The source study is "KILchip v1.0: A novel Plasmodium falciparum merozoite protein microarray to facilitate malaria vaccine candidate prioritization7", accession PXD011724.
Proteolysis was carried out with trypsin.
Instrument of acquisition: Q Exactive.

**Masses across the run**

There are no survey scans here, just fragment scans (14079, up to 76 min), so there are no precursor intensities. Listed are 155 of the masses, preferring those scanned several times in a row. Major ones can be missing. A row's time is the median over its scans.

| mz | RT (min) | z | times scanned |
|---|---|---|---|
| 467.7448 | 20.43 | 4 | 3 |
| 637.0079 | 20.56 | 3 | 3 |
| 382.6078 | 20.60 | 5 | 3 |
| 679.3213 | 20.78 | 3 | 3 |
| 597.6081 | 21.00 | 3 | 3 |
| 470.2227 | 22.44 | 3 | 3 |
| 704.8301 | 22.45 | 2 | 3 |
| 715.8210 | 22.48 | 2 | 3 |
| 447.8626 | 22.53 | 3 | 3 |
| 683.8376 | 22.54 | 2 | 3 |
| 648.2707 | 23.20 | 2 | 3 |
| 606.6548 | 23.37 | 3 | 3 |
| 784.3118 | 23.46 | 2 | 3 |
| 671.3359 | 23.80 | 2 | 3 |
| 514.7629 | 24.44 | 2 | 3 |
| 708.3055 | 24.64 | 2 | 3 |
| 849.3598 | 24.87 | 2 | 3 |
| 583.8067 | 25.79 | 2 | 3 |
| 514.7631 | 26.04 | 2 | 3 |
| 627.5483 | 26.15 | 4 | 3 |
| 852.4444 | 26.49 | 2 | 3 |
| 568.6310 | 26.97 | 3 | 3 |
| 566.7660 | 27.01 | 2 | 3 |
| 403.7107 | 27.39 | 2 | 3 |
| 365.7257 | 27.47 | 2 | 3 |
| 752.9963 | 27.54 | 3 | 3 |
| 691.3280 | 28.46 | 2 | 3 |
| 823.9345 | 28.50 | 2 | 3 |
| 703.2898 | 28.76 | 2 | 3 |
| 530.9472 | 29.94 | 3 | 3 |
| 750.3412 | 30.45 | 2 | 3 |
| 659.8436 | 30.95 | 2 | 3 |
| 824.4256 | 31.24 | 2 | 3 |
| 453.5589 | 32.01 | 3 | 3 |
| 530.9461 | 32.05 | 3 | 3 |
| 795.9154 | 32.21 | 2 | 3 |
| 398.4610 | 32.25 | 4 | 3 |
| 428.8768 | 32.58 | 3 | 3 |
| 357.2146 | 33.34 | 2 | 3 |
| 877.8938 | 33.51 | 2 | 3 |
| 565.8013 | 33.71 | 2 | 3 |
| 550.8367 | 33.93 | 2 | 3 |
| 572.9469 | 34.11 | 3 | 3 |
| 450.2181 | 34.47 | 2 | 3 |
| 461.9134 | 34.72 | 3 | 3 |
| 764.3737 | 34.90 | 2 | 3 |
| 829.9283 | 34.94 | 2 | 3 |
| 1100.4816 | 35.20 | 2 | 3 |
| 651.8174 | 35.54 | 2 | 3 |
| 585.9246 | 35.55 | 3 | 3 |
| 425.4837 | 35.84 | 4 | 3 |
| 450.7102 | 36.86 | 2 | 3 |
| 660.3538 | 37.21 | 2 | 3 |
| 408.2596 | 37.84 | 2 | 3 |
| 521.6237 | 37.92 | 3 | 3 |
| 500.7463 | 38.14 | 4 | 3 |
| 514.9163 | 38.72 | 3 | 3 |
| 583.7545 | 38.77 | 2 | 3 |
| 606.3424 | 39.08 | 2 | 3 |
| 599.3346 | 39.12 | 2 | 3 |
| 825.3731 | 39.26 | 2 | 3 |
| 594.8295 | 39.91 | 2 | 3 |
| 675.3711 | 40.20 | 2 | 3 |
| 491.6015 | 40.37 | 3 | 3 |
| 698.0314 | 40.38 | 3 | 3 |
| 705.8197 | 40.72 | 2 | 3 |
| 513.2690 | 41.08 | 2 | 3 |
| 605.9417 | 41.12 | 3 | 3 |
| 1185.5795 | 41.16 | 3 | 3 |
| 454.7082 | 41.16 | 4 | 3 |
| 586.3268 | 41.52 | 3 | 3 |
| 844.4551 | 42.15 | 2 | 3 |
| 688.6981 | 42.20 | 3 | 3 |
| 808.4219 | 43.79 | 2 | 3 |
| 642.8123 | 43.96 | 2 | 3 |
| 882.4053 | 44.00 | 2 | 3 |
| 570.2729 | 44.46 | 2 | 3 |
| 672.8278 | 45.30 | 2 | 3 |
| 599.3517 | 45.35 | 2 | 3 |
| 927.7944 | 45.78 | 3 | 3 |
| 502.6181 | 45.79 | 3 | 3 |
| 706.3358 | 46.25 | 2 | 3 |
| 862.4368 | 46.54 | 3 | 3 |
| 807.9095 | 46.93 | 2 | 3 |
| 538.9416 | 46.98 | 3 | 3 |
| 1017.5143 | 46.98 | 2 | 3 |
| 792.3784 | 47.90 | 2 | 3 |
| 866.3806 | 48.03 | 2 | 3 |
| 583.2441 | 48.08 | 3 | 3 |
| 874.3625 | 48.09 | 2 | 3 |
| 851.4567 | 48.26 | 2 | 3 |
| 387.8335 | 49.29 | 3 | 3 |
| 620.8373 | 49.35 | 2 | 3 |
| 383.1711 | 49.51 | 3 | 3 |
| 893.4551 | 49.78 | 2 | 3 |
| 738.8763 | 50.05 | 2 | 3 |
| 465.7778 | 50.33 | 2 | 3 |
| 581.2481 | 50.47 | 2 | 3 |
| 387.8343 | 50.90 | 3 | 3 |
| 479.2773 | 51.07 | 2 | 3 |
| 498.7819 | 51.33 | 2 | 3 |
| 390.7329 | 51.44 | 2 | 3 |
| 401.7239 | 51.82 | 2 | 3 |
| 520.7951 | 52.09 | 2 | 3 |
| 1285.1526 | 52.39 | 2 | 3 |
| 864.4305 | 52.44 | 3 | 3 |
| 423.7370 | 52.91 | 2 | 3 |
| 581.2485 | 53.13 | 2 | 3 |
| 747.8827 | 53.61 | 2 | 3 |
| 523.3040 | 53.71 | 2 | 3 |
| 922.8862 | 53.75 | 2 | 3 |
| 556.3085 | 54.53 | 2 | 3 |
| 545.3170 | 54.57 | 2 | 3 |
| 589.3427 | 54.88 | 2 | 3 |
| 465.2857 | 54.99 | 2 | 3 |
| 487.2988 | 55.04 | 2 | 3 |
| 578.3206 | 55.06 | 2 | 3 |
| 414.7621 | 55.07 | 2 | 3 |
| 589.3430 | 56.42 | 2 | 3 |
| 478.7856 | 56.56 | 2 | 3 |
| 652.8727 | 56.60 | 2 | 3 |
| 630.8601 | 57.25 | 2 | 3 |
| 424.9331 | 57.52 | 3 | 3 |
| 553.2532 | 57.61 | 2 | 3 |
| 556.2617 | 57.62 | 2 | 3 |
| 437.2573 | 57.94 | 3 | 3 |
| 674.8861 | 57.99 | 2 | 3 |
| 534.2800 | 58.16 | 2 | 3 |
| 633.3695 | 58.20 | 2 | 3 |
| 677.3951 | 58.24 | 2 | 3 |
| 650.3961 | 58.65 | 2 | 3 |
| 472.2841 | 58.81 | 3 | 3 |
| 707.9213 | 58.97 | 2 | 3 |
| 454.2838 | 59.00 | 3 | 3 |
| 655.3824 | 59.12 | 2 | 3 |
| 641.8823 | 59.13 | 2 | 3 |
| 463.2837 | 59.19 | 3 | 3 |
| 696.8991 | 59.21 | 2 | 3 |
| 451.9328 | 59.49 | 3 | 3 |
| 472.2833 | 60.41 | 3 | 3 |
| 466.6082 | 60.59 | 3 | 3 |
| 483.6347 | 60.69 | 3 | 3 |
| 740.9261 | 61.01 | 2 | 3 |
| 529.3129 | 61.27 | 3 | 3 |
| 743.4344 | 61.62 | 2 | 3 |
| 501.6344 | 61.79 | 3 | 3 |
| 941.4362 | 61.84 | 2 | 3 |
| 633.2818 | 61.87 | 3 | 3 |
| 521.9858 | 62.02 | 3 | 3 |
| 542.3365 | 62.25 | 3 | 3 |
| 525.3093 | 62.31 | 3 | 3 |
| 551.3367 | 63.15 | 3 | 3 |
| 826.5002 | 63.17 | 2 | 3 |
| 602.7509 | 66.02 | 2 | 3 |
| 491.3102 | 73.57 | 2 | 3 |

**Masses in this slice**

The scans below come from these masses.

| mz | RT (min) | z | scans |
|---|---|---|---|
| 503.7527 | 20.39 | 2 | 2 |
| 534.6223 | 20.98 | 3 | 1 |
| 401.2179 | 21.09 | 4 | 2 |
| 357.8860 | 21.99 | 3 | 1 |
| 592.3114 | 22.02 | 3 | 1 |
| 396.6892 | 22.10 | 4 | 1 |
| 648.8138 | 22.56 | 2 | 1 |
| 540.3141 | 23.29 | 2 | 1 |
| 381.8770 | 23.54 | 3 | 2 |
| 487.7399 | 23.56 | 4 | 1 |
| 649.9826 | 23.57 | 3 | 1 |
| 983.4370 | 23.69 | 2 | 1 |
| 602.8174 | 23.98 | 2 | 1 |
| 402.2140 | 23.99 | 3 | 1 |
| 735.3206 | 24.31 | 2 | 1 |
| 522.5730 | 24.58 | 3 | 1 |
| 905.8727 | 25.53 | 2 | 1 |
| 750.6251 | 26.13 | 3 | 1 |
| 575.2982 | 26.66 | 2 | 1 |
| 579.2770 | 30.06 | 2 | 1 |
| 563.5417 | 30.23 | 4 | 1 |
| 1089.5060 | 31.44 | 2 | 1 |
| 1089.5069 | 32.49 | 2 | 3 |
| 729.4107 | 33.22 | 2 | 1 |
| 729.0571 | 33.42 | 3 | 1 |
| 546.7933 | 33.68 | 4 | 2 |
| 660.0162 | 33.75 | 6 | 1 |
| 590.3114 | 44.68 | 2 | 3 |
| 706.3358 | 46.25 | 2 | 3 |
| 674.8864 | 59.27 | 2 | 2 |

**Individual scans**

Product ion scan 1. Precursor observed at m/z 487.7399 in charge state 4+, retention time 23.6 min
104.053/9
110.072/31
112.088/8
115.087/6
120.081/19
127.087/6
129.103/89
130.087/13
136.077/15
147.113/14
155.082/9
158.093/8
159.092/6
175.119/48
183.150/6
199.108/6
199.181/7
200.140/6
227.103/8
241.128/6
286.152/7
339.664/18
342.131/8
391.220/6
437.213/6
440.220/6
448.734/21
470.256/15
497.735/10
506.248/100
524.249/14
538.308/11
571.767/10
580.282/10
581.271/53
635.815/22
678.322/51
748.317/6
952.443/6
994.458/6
Candidates, best first:
1) RELRPEDDMKPGSFDR	0.99
Fragment assignments: [(175.119, "y1"), (437.213, "y3"), (524.249, "y4"), (581.271, "y5"), (678.322, "y6"), (339.664, "y6++"), (286.152, "b2"), (391.220, "b6++"), (448.734, "b7++"), (506.248, "b8++"), (571.767, "b9++"), (635.815, "b10++"), (158.093, "y1-NH3"), (538.308, "b4-NH3"), (440.220, "b7-NH3++"), (994.458, "b8-NH3"), (497.735, "b8-NH3++"), (127.087, "internal PG-CO"), (155.082, "internal PG"), (199.108, "internal PE-CO"), (227.103, "internal PE"), (342.131, "internal PED"), (104.053, "imm(M)"), (112.088, "imm(R-NH3)"), (120.081, "imm(F)")]

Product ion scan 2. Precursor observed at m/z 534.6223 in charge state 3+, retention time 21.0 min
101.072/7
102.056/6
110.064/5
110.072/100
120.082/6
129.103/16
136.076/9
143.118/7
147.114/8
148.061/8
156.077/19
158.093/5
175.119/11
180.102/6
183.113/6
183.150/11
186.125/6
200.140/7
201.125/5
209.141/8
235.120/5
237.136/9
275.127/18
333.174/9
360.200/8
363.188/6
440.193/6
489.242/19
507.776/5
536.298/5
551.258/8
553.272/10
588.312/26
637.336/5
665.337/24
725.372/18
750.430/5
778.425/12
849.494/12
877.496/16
Candidates, best first:
1) RHLEEIVHVEQGR	0.99
Fragment assignments: [(175.119, "y1"), (360.200, "y3"), (489.242, "y4"), (588.312, "y5"), (725.372, "y6"), (363.188, "y6++"), (536.298, "b4"), (665.337, "b5"), (333.174, "b5++"), (778.425, "b6"), (877.496, "b7"), (507.776, "b8++"), (158.093, "y1-NH3"), (750.430, "a6"), (849.494, "a7"), (209.141, "internal VH-CO"), (237.136, "internal VH"), (101.072, "imm(Q)"), (102.056, "imm(E)"), (110.072, "imm(H)")]

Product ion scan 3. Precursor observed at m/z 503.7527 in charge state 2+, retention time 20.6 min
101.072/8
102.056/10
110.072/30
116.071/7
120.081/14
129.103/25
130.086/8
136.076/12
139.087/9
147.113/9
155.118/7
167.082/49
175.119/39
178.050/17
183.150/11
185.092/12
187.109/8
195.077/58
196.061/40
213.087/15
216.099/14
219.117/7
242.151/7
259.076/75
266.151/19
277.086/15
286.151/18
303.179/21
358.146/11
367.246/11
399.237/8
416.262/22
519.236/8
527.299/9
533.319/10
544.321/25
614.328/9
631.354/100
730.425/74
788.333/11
Candidates, best first:
1) EM[Oxidation]VSQLQR	0.99
Fragment assignments: [(175.119, "y1"), (303.179, "y2"), (416.262, "y3"), (544.321, "y4"), (631.354, "y5"), (730.425, "y6"), (277.086, "b2"), (286.151, "y2-NH3"), (399.237, "y3-NH3"), (527.299, "y4-NH3"), (614.328, "y5-NH3"), (213.087, "b2-CH4SO"), (259.076, "b2-H2O"), (358.146, "b3-H2O"), (102.056, "a1"), (187.109, "internal VS"), (216.099, "internal SQ"), (242.151, "internal QL"), (101.072, "imm(Q)")]

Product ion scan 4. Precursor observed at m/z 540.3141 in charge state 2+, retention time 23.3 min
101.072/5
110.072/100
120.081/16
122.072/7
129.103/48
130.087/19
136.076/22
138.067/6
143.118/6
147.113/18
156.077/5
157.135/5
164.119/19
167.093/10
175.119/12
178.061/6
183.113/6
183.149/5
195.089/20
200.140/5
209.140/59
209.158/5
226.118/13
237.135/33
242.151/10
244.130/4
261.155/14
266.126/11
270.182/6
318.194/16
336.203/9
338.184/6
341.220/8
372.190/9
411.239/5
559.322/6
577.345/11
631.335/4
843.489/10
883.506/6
Candidates, best first:
1) HVVLGAIENK	0.99
Fragment assignments: [(147.113, "y1"), (261.155, "y2"), (631.335, "y6"), (843.489, "y8"), (237.135, "b2"), (336.203, "b3"), (577.345, "b6"), (129.103, "y1-H2O"), (130.087, "y1-NH3"), (244.130, "y2-NH3"), (372.190, "y3-H2O"), (318.194, "b3-H2O"), (209.140, "a2"), (242.151, "internal LGA"), (270.182, "internal VLG"), (341.220, "internal VLGA"), (110.072, "imm(H)")]

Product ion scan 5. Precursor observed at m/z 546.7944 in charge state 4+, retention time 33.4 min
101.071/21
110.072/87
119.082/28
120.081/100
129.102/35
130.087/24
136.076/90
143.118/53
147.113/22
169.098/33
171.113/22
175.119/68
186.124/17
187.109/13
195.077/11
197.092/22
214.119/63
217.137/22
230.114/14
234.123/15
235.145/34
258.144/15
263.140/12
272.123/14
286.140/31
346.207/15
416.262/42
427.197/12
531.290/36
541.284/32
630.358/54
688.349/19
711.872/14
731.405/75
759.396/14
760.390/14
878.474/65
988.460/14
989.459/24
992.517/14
Candidates, best first:
1) TQMIYQQHQSWLRPVLR	0.60
Fragment assignments: [(175.119, "y1"), (230.114, "b2"), (101.071, "imm(Q)"), (110.072, "imm(H)"), (136.076, "imm(Y)")]
Apparently also in the isolation window: LGDVYVNDAFGTAHR, 3+, precursor 545.60. Ions: b2 171.113, b3 286.140, y5 541.284, y6 688.349, y9 988.460

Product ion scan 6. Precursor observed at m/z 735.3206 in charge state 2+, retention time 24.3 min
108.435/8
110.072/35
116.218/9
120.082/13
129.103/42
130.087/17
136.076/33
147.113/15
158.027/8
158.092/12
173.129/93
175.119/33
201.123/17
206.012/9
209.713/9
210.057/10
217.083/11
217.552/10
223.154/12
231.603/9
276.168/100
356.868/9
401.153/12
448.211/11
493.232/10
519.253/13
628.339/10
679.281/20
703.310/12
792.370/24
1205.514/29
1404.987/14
Candidates, best first:
1) TVTDNM[Oxidation]LC[Carbamidomethyl]AGDTR	0.99
Fragment assignments: [(175.119, "y1"), (276.168, "y2"), (448.211, "y4"), (519.253, "y5"), (679.281, "y6"), (792.370, "y7"), (201.123, "b2"), (158.092, "y1-NH3"), (1205.514, "y11-CH4SO"), (173.129, "a2"), (217.083, "internal TD")]

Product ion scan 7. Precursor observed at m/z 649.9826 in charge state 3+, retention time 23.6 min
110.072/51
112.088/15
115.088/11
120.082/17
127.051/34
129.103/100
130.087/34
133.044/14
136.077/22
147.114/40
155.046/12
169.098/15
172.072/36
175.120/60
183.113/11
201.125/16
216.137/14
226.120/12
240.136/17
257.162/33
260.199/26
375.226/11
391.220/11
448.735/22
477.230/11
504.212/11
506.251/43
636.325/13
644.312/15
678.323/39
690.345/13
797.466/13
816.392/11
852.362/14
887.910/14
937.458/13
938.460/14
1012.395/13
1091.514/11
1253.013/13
Same neutral mass as scan 1, at another charge and at about the same time. The peaks in common include that scan's b6++, b7++, b8++, y1 and y6.
Candidates, best first:
1) RELRPEDDMKPGSFDR	0.90
Fragment assignments: [(175.120, "y1"), (678.323, "y6"), (937.458, "y8"), (391.220, "b6++"), (448.735, "b7++"), (506.251, "b8++"), (887.910, "y15-NH3++"), (644.312, "precursor-NH3+++"), (504.212, "internal PGSFD"), (112.088, "imm(R-NH3)"), (120.082, "imm(F)"), (938.460, "y8 isotope")]

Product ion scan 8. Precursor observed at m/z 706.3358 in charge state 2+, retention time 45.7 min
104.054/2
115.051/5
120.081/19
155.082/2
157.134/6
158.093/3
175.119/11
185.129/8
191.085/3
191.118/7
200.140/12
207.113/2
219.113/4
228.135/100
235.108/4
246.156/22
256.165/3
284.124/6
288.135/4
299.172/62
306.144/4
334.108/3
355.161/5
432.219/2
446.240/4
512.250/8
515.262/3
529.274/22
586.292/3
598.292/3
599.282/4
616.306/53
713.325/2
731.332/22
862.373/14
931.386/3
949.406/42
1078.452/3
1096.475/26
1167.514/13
Candidates, best first:
1) NLALGHPEEM[Oxidation]ER	0.80
Fragment assignments: [(175.119, "y1"), (228.135, "b2"), (299.172, "b3"), (158.093, "y1-NH3"), (1096.475, "y9-NH3"), (1167.514, "y10-NH3"), (200.140, "a2"), (157.134, "internal LA-CO"), (185.129, "internal LA"), (104.054, "imm(M)")]

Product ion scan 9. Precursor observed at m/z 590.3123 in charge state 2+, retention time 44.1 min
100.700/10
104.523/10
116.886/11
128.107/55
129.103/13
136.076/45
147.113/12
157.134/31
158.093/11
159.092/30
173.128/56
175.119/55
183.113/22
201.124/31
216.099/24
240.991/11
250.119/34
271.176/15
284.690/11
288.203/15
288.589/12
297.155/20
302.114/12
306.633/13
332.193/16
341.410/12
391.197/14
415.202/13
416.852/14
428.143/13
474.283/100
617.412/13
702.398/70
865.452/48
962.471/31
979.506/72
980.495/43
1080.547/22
Candidates, best first:
1) VTNYLDWIR	0.99
Fragment assignments: [(175.119, "y1"), (288.203, "y2"), (474.283, "y3"), (702.398, "y5"), (865.452, "y6"), (979.506, "y7"), (1080.547, "y8"), (201.124, "b2"), (158.093, "y1-NH3"), (271.176, "y2-NH3"), (962.471, "y7-NH3"), (183.113, "b2-H2O"), (297.155, "b3-H2O"), (173.128, "a2"), (216.099, "internal TN"), (302.114, "internal DW"), (391.197, "internal NYL"), (415.202, "internal LDW"), (136.076, "imm(Y)"), (159.092, "imm(W)")]

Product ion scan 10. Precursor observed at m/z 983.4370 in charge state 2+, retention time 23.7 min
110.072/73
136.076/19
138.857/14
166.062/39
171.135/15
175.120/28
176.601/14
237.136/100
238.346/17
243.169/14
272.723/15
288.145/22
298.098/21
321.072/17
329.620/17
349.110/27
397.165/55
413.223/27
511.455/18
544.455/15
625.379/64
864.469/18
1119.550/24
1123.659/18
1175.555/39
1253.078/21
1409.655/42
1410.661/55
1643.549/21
Candidates, best first:
1) VHC[Carbamidomethyl]C[Carbamidomethyl]PHGAFC[Carbamidomethyl]DLVHTR	0.90
Fragment assignments: [(175.120, "y1"), (413.223, "y3"), (625.379, "y5"), (1175.555, "y10"), (1409.655, "y12"), (237.136, "b2"), (397.165, "b3"), (298.098, "internal HC[Carbamidomethyl]"), (110.072, "imm(H)"), (1410.661, "y12 isotope")]

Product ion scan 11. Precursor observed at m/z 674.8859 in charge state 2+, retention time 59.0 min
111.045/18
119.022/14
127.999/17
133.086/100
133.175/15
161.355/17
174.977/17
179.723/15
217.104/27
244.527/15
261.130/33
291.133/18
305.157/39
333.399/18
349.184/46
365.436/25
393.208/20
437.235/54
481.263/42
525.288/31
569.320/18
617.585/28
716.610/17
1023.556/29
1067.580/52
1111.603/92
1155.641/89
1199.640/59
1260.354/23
Candidates, best first: unknown

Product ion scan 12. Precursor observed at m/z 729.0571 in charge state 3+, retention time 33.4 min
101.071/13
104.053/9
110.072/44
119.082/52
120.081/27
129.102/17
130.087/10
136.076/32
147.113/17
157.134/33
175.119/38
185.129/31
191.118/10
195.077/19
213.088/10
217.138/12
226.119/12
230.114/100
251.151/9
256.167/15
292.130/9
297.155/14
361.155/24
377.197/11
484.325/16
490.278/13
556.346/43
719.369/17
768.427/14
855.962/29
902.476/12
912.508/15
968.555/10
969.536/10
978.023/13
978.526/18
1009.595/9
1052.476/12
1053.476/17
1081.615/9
Candidates, best first:
1) TQMIYQQHQSWLRPVLR at M+1	0.90
Fragment assignments: [(175.119, "y1"), (484.325, "y4"), (855.962, "y13++"), (912.508, "y14++"), (978.023, "y15++"), (230.114, "b2"), (361.155, "b3"), (1009.595, "y8-NH3"), (213.088, "b2-NH3"), (292.130, "internal YQ"), (101.071, "imm(Q)"), (104.053, "imm(M)"), (110.072, "imm(H)"), (136.076, "imm(Y)"), (978.526, "y15++ isotope")]

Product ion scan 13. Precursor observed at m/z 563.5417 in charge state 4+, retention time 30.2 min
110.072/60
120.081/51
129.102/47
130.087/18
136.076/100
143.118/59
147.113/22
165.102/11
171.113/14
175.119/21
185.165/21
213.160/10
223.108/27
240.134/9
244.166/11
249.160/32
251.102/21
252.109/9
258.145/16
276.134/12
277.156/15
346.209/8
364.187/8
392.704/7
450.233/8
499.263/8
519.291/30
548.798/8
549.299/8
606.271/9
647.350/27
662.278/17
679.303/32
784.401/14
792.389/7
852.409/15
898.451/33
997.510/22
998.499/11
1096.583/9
Candidates, best first:
1) KEGYSNISYIVVNHQGISSR	0.99
Fragment assignments: [(175.119, "y1"), (519.291, "y5"), (647.350, "y6"), (784.401, "y7"), (392.704, "y7++"), (898.451, "y8"), (997.510, "y9"), (499.263, "y9++"), (1096.583, "y10"), (548.798, "y10++"), (258.145, "b2"), (679.303, "b6"), (792.389, "b7"), (240.134, "b2-H2O"), (662.278, "b6-NH3"), (143.118, "internal GI-CO"), (171.113, "internal GI"), (185.165, "internal IV-CO"), (213.160, "internal IV"), (223.108, "internal YS-CO"), (249.160, "internal YI-CO"), (251.102, "internal YS"), (252.109, "internal NH"), (277.156, "internal YI"), (364.187, "internal ISY"), (110.072, "imm(H)"), (136.076, "imm(Y)"), (549.299, "y10++ isotope")]

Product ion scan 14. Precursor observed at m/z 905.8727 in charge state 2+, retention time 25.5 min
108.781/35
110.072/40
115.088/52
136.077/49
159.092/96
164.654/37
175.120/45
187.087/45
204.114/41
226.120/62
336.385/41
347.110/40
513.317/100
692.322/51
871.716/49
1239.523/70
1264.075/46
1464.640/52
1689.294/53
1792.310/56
Candidates, best first:
1) WC[Carbamidomethyl]PQNSSC[Carbamidomethyl]VNATAC[Carbamidomethyl]R	0.90
Fragment assignments: [(175.120, "y1"), (692.322, "y6"), (1239.523, "y11"), (1464.640, "y13"), (159.092, "imm(W)")]

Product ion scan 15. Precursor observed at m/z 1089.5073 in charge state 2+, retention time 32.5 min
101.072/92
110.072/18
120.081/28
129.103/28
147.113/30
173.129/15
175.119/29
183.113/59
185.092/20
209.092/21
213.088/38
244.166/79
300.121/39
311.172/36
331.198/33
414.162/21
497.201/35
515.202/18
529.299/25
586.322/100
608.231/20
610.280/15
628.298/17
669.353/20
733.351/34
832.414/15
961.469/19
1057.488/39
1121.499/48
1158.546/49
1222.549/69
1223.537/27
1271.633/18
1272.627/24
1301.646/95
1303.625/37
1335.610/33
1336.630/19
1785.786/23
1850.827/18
Candidates, best first:
1) KAQAVSEEEEEEEGKSSSPK	0.90
Fragment assignments: [(147.113, "y1"), (244.166, "y2"), (331.198, "y3"), (1850.827, "y17"), (129.103, "y1-H2O"), (183.113, "b2-NH3"), (311.172, "b3-NH3"), (101.072, "imm(Q)")]

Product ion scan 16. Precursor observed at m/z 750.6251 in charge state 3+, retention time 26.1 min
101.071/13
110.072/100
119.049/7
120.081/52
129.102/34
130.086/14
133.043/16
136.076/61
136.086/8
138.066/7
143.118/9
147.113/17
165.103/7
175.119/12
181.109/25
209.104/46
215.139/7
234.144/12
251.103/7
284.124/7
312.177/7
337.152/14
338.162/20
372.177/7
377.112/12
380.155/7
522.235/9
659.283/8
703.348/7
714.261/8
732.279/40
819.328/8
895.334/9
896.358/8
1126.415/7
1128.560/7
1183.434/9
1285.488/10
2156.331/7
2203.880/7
Candidates, best first:
1) HAFC[Carbamidomethyl]TDYATGFC[Carbamidomethyl]C[Carbamidomethyl]HC[Carbamidomethyl]QSK	0.99
Fragment assignments: [(147.113, "y1"), (234.144, "y2"), (522.235, "y4"), (659.283, "y5"), (819.328, "y6"), (1126.415, "y8"), (1183.434, "y9"), (209.104, "b2"), (732.279, "b6"), (895.334, "b7"), (129.102, "y1-H2O"), (130.086, "y1-NH3"), (338.162, "b3-H2O"), (714.261, "b6-H2O"), (181.109, "a2"), (377.112, "internal C[Carbamidomethyl]TD"), (101.071, "imm(Q)"), (110.072, "imm(H)"), (120.081, "imm(F)"), (133.043, "imm(C(cam))"), (136.076, "imm(Y)")]

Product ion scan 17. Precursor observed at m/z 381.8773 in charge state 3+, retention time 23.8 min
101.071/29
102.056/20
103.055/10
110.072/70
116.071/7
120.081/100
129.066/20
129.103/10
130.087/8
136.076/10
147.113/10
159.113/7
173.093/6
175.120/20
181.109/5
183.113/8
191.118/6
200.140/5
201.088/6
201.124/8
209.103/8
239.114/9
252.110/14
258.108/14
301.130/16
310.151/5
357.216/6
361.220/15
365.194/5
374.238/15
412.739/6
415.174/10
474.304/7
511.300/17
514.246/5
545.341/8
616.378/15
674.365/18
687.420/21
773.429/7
Candidates, best first:
1) FATHAAALSVR	0.90
Fragment assignments: [(175.120, "y1"), (361.220, "y3"), (474.304, "y4"), (545.341, "y5"), (616.378, "y6"), (687.420, "y7"), (412.739, "y8++"), (191.118, "a2"), (173.093, "internal AT"), (181.109, "internal HA-CO"), (183.113, "internal LS-H2O"), (201.124, "internal LS"), (209.103, "internal HA"), (239.114, "internal TH"), (310.151, "internal ATH"), (110.072, "imm(H)"), (120.081, "imm(F)")]
Apparently also in the isolation window: IGAEVYHNLK, 3+, precursor 381.88. Ions: y1 147.113, y3 374.238, y4 511.300, y5 674.365, y6 773.429

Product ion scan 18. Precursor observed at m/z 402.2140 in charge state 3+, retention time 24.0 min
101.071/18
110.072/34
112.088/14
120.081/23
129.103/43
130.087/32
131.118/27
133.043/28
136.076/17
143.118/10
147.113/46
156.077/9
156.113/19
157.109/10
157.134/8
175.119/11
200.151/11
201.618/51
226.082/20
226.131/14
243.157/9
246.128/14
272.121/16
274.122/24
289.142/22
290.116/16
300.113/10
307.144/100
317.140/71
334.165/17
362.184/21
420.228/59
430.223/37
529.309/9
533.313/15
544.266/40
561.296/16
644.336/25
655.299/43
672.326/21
Candidates, best first:
1) RC[Carbamidomethyl]INQLLC[Carbamidomethyl]K	0.99
Fragment assignments: [(147.113, "y1"), (307.144, "y2"), (420.228, "y3"), (533.313, "y4"), (317.140, "b2"), (430.223, "b3"), (544.266, "b4"), (672.326, "b5"), (129.103, "y1-H2O"), (130.087, "y1-NH3"), (290.116, "y2-NH3"), (300.113, "b2-NH3"), (655.299, "b5-NH3"), (289.142, "a2"), (246.128, "internal C[Carbamidomethyl]I-CO"), (274.122, "internal C[Carbamidomethyl]I"), (101.071, "imm(Q)"), (112.088, "imm(R-NH3)"), (133.043, "imm(C(cam))")]

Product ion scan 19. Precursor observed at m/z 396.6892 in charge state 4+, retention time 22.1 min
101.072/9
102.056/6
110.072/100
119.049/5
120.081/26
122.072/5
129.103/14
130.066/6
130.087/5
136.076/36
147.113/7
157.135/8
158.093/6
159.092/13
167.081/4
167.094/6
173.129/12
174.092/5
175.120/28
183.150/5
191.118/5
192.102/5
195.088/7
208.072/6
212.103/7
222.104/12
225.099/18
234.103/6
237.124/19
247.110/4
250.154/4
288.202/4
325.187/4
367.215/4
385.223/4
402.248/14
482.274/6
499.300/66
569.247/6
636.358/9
Candidates, best first:
1) TYSHGESWHPNLR	0.90
Fragment assignments: [(175.120, "y1"), (288.202, "y2"), (402.248, "y3"), (499.300, "y4"), (250.154, "y4++"), (636.358, "y5"), (158.093, "y1-NH3"), (385.223, "y3-NH3"), (482.274, "y4-NH3"), (247.110, "b2-H2O"), (237.124, "a2"), (167.094, "internal HG-CO"), (195.088, "internal HG"), (212.103, "internal PN"), (225.099, "internal SH"), (325.187, "internal PNL"), (102.056, "imm(E)"), (110.072, "imm(H)"), (136.076, "imm(Y)"), (159.092, "imm(W)")]

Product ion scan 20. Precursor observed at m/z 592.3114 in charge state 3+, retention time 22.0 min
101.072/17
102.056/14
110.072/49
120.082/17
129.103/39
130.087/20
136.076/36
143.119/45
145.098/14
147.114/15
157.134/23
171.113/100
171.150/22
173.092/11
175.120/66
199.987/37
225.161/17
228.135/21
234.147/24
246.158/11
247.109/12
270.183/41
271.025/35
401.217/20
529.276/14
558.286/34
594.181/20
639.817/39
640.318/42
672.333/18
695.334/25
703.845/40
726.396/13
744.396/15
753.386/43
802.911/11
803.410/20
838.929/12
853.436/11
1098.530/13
Candidates, best first:
1) VAVVQYSGTGQQRPER	0.90
Fragment assignments: [(175.120, "y1"), (401.217, "y3"), (558.286, "y10++"), (639.817, "y11++"), (703.845, "y12++"), (753.386, "y13++"), (802.911, "y14++"), (171.113, "b2"), (270.183, "b3"), (853.436, "y7-NH3"), (1098.530, "y10-NH3"), (695.334, "y12-NH3++"), (143.119, "a2"), (228.135, "internal VQ"), (101.072, "imm(Q)"), (102.056, "imm(E)"), (136.076, "imm(Y)"), (640.318, "y11++ isotope"), (803.410, "y14++ isotope")]

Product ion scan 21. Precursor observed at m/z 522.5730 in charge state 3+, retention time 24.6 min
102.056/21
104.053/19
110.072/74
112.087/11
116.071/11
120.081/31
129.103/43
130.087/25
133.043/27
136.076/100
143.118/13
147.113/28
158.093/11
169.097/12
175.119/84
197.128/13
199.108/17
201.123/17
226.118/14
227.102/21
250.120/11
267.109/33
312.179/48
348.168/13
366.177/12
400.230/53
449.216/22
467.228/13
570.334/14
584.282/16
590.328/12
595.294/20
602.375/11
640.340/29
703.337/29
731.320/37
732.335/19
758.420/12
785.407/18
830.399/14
Candidates, best first:
1) REGTGTEMPM[Oxidation]IGDR	0.35
2) REGTGTEM[Oxidation]PMIGDR	0.25
The doubt is over which residue is modified.
Fragment assignments under the best match: [(175.119, "y1"), (731.320, "b7"), (366.177, "b7++"), (158.093, "y1-NH3"), (640.340, "y6-CH4SO"), (584.282, "b6-H2O"), (703.337, "a7"), (102.056, "imm(E)"), (104.053, "imm(M)"), (112.087, "imm(R-NH3)")]

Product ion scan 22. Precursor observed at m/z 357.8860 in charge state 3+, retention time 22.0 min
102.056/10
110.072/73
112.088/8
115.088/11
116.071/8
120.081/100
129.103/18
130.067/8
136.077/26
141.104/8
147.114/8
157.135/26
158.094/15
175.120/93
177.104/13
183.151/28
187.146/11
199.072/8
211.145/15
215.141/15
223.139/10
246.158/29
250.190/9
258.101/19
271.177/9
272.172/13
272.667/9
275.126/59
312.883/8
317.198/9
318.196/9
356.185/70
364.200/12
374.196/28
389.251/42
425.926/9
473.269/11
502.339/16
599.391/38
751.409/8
Candidates, best first:
1) HHVVPITLR	0.99
Fragment assignments: [(175.120, "y1"), (389.251, "y3"), (502.339, "y4"), (599.391, "y5"), (275.126, "b2"), (374.196, "b3"), (473.269, "b4"), (158.094, "y1-NH3"), (271.177, "y2-NH3"), (356.185, "b3-H2O"), (183.151, "internal PI-CO"), (187.146, "internal IT-CO"), (211.145, "internal PI"), (215.141, "internal IT"), (110.072, "imm(H)"), (112.088, "imm(R-NH3)")]

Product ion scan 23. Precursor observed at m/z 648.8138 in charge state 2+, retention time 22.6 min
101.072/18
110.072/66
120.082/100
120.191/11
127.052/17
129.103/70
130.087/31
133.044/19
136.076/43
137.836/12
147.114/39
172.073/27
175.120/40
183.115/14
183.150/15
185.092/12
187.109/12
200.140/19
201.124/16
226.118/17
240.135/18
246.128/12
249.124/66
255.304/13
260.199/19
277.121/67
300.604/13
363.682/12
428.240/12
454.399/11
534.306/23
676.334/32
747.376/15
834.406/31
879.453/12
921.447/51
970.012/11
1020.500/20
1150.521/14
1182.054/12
Candidates, best first:
1) FEVSSASNAQTR	0.99
Fragment assignments: [(175.120, "y1"), (676.334, "y6"), (747.376, "y7"), (834.406, "y8"), (921.447, "y9"), (1020.500, "y10"), (277.121, "b2"), (249.124, "a2"), (101.072, "imm(Q)"), (120.082, "imm(F)")]

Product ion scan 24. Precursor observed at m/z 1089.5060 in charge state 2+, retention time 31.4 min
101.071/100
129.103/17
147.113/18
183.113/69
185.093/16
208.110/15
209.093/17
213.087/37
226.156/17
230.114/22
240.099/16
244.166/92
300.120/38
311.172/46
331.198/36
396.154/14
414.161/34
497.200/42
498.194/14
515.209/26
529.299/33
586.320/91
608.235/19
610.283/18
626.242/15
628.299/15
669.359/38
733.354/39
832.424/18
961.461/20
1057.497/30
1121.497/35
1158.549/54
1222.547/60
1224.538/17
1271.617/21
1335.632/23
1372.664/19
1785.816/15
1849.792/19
The same precursor as scan 15. Shared peaks include that scan's y1, y2 and y3.
Candidates, best first:
1) KAQAVSEEEEEEEGKSSSPK	0.60
Fragment assignments: [(147.113, "y1"), (244.166, "y2"), (331.198, "y3"), (129.103, "y1-H2O"), (226.156, "y2-H2O"), (183.113, "b2-NH3"), (311.172, "b3-NH3"), (101.071, "imm(Q)")]

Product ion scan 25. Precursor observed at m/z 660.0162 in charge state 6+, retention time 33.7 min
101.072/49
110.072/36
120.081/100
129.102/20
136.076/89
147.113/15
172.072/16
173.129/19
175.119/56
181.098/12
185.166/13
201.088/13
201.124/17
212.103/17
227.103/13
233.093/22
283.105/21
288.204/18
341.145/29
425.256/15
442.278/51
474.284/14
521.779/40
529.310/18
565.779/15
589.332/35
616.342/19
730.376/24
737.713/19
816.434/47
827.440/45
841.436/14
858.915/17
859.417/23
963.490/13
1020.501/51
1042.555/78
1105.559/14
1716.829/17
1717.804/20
Candidates, best first:
1) VTLN[Deamidated]TVGHHHRPPPHQASVSGIQAELLTFPNSSPGLR at M+2	0.75
2) VTLNTVGHHHRPPPHQASVSGIQAELLTFPNSSPGLR at M+3	0.10
A deamidated peptide is hard to tell from a heavier isotope of the unmodified one.
Fragment assignments under the best match: [(175.119, "y1"), (288.204, "y2"), (442.278, "y4"), (529.310, "y5"), (616.342, "y6"), (827.440, "y8"), (201.124, "b2"), (841.436, "b15++"), (737.713, "b21+++"), (425.256, "y4-NH3"), (173.129, "a2"), (101.072, "imm(Q)"), (110.072, "imm(H)"), (120.081, "imm(F)")]

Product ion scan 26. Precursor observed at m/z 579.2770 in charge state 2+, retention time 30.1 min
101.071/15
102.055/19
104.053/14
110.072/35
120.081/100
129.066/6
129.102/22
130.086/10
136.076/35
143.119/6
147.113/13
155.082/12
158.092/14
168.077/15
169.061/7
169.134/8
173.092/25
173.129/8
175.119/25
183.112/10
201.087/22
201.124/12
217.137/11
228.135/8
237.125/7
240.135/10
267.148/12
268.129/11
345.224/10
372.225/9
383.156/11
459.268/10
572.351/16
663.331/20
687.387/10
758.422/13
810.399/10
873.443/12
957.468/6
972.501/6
Candidates, best first:
1) AEFFSSENVK	0.90
Fragment assignments: [(147.113, "y1"), (663.331, "y6"), (810.399, "y7"), (957.468, "y8"), (201.087, "b2"), (129.102, "y1-H2O"), (130.086, "y1-NH3"), (173.092, "a2"), (102.055, "imm(E)"), (120.081, "imm(F)")]

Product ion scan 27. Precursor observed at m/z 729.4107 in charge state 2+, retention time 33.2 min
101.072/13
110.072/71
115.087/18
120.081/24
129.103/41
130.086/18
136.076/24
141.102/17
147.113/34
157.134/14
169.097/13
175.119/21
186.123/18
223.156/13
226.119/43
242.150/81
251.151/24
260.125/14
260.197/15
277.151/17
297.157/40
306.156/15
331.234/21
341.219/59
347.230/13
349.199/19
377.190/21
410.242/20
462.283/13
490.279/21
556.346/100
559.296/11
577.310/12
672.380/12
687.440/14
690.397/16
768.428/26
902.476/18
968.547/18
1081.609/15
Candidates, best first:
1) APAHLSLPDPQALK	0.99
Fragment assignments: [(147.113, "y1"), (260.197, "y2"), (331.234, "y3"), (556.346, "y5"), (768.428, "y7"), (968.547, "y9"), (169.097, "b2"), (377.190, "b4"), (490.279, "b5"), (577.310, "b6"), (690.397, "b7"), (902.476, "b9"), (129.103, "y1-H2O"), (130.086, "y1-NH3"), (559.296, "b6-H2O"), (672.380, "b7-H2O"), (141.102, "a2"), (349.199, "a4"), (462.283, "a5"), (223.156, "internal HL-CO"), (226.119, "internal PQ"), (251.151, "internal HL"), (297.157, "internal PQA"), (306.156, "internal PAH"), (410.242, "internal PQAL"), (101.072, "imm(Q)"), (110.072, "imm(H)")]

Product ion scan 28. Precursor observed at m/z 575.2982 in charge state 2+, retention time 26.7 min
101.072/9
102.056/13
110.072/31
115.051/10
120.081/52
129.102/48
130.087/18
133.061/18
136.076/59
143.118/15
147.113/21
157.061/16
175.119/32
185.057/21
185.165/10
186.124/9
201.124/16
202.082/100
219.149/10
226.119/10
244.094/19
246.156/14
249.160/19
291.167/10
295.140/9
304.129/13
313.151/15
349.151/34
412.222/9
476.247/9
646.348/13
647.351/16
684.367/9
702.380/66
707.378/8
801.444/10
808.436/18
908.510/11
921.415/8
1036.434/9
Candidates, best first:
1) SNFVPTNVGSK	0.99
Fragment assignments: [(147.113, "y1"), (291.167, "y3"), (702.380, "y7"), (801.444, "y8"), (202.082, "b2"), (349.151, "b3"), (129.102, "y1-H2O"), (130.087, "y1-NH3"), (684.367, "y7-H2O"), (185.057, "b2-NH3"), (295.140, "internal PTN-H2O"), (313.151, "internal PTN"), (412.222, "internal VPTN"), (120.081, "imm(F)")]

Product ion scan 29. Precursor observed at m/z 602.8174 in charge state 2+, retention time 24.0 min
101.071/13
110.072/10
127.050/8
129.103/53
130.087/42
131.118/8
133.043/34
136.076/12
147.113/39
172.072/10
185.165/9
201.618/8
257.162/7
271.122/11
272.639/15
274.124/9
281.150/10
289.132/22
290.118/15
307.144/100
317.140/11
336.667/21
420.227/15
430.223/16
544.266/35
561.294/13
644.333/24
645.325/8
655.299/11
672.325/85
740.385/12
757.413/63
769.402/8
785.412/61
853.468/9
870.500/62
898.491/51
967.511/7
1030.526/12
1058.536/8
The same neutral mass as scan 18, in a different charge state and at about the same time. The peaks in common include scan 18's b2, b3, b4, b5, y1, y2 and y3.
Candidates, best first:
1) RC[Carbamidomethyl]INQLLC[Carbamidomethyl]K	0.99
Fragment assignments: [(147.113, "y1"), (307.144, "y2"), (420.227, "y3"), (317.140, "b2"), (430.223, "b3"), (544.266, "b4"), (272.639, "b4++"), (672.325, "b5"), (336.667, "b5++"), (785.412, "b6"), (898.491, "b7"), (1058.536, "b8"), (129.103, "y1-H2O"), (130.087, "y1-NH3"), (289.132, "y2-H2O"), (290.118, "y2-NH3"), (655.299, "b5-NH3"), (644.333, "a5"), (757.413, "a6"), (870.500, "a7"), (1030.526, "a8"), (274.124, "internal C[Carbamidomethyl]I"), (101.071, "imm(Q)"), (133.043, "imm(C(cam))")]

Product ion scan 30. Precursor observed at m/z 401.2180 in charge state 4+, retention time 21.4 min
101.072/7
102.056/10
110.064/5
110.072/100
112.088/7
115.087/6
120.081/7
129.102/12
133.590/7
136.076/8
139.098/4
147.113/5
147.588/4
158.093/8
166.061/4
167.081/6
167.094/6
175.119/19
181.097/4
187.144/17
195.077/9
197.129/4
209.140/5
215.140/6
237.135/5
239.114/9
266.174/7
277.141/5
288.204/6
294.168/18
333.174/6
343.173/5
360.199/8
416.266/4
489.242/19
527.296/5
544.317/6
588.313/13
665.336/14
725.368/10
The same neutral mass as scan 2, at another charge and at about the same time. Recurring here: scan 2's b5, b5++, y1, y3, y4, y5 and y6.
Candidates, best first:
1) RHLEEIVHVEQGR	0.99
Fragment assignments: [(175.119, "y1"), (360.199, "y3"), (489.242, "y4"), (588.313, "y5"), (725.368, "y6"), (294.168, "b2"), (147.588, "b2++"), (665.336, "b5"), (333.174, "b5++"), (158.093, "y1-NH3"), (343.173, "y3-NH3"), (277.141, "b2-NH3"), (266.174, "a2"), (209.140, "internal VH-CO"), (237.135, "internal VH"), (101.072, "imm(Q)"), (102.056, "imm(E)"), (110.072, "imm(H)"), (112.088, "imm(R-NH3)")]

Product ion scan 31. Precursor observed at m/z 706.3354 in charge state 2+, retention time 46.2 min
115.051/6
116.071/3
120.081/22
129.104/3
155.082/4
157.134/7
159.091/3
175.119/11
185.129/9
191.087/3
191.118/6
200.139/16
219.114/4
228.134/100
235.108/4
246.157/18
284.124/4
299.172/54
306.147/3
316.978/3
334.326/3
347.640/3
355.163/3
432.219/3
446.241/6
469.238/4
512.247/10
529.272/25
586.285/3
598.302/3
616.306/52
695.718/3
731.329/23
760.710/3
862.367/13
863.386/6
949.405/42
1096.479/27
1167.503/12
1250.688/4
Candidates, best first:
1) NLALGHPEEM[Oxidation]ER	0.80
Fragment assignments: [(175.119, "y1"), (228.134, "b2"), (299.172, "b3"), (1096.479, "y9-NH3"), (1167.503, "y10-NH3"), (200.139, "a2"), (157.134, "internal LA-CO"), (185.129, "internal LA")]

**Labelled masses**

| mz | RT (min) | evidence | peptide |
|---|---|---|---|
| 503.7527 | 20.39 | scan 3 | EM[Oxidation]VSQLQR |
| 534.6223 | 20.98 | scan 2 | RHLEEIVHVEQGR |
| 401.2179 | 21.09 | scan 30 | RHLEEIVHVEQGR |
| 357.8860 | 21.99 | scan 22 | HHVVPITLR |
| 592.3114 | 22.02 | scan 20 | VAVVQYSGTGQQRPER |
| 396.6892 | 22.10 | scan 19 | TYSHGESWHPNLR |
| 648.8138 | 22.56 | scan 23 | FEVSSASNAQTR |
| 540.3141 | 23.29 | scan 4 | HVVLGAIENK |
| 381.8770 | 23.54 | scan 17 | FATHAAALSVR |
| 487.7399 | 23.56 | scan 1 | RELRPEDDMKPGSFDR |
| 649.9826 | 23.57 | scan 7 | RELRPEDDMKPGSFDR |
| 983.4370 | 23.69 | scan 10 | VHC[Carbamidomethyl]C[Carbamidomethyl]PHGAFC[Carbamidomethyl]DLVHTR |
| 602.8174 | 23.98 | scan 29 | RC[Carbamidomethyl]INQLLC[Carbamidomethyl]K |
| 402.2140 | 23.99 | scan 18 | RC[Carbamidomethyl]INQLLC[Carbamidomethyl]K |
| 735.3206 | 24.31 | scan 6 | TVTDNM[Oxidation]LC[Carbamidomethyl]AGDTR |
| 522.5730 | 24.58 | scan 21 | REGTGTEMPM[Oxidation]IGDR (only a guess) |
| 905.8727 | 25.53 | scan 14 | WC[Carbamidomethyl]PQNSSC[Carbamidomethyl]VNATAC[Carbamidomethyl]R |
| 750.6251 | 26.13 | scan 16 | HAFC[Carbamidomethyl]TDYATGFC[Carbamidomethyl]C[Carbamidomethyl]HC[Carbamidomethyl]QSK |
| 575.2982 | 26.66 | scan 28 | SNFVPTNVGSK |
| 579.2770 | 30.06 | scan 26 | AEFFSSENVK |
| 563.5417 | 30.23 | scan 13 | KEGYSNISYIVVNHQGISSR |
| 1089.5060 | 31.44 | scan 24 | KAQAVSEEEEEEEGKSSSPK (uncertain) |
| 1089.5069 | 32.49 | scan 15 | KAQAVSEEEEEEEGKSSSPK |
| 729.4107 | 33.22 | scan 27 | APAHLSLPDPQALK |
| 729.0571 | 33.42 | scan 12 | TQMIYQQHQSWLRPVLR at M+1 |
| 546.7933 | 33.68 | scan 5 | TQMIYQQHQSWLRPVLR (uncertain) |
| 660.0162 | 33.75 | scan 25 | VTLN[Deamidated]TVGHHHRPPPHQASVSGIQAELLTFPNSSPGLR at M+2 (uncertain) |
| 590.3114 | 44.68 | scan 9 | VTNYLDWIR |
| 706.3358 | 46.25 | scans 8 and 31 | NLALGHPEEM[Oxidation]ER (uncertain) |
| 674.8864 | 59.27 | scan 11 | probably a PEG-type polymer or detergent, in a series 44.026 Da apart in neutral mass |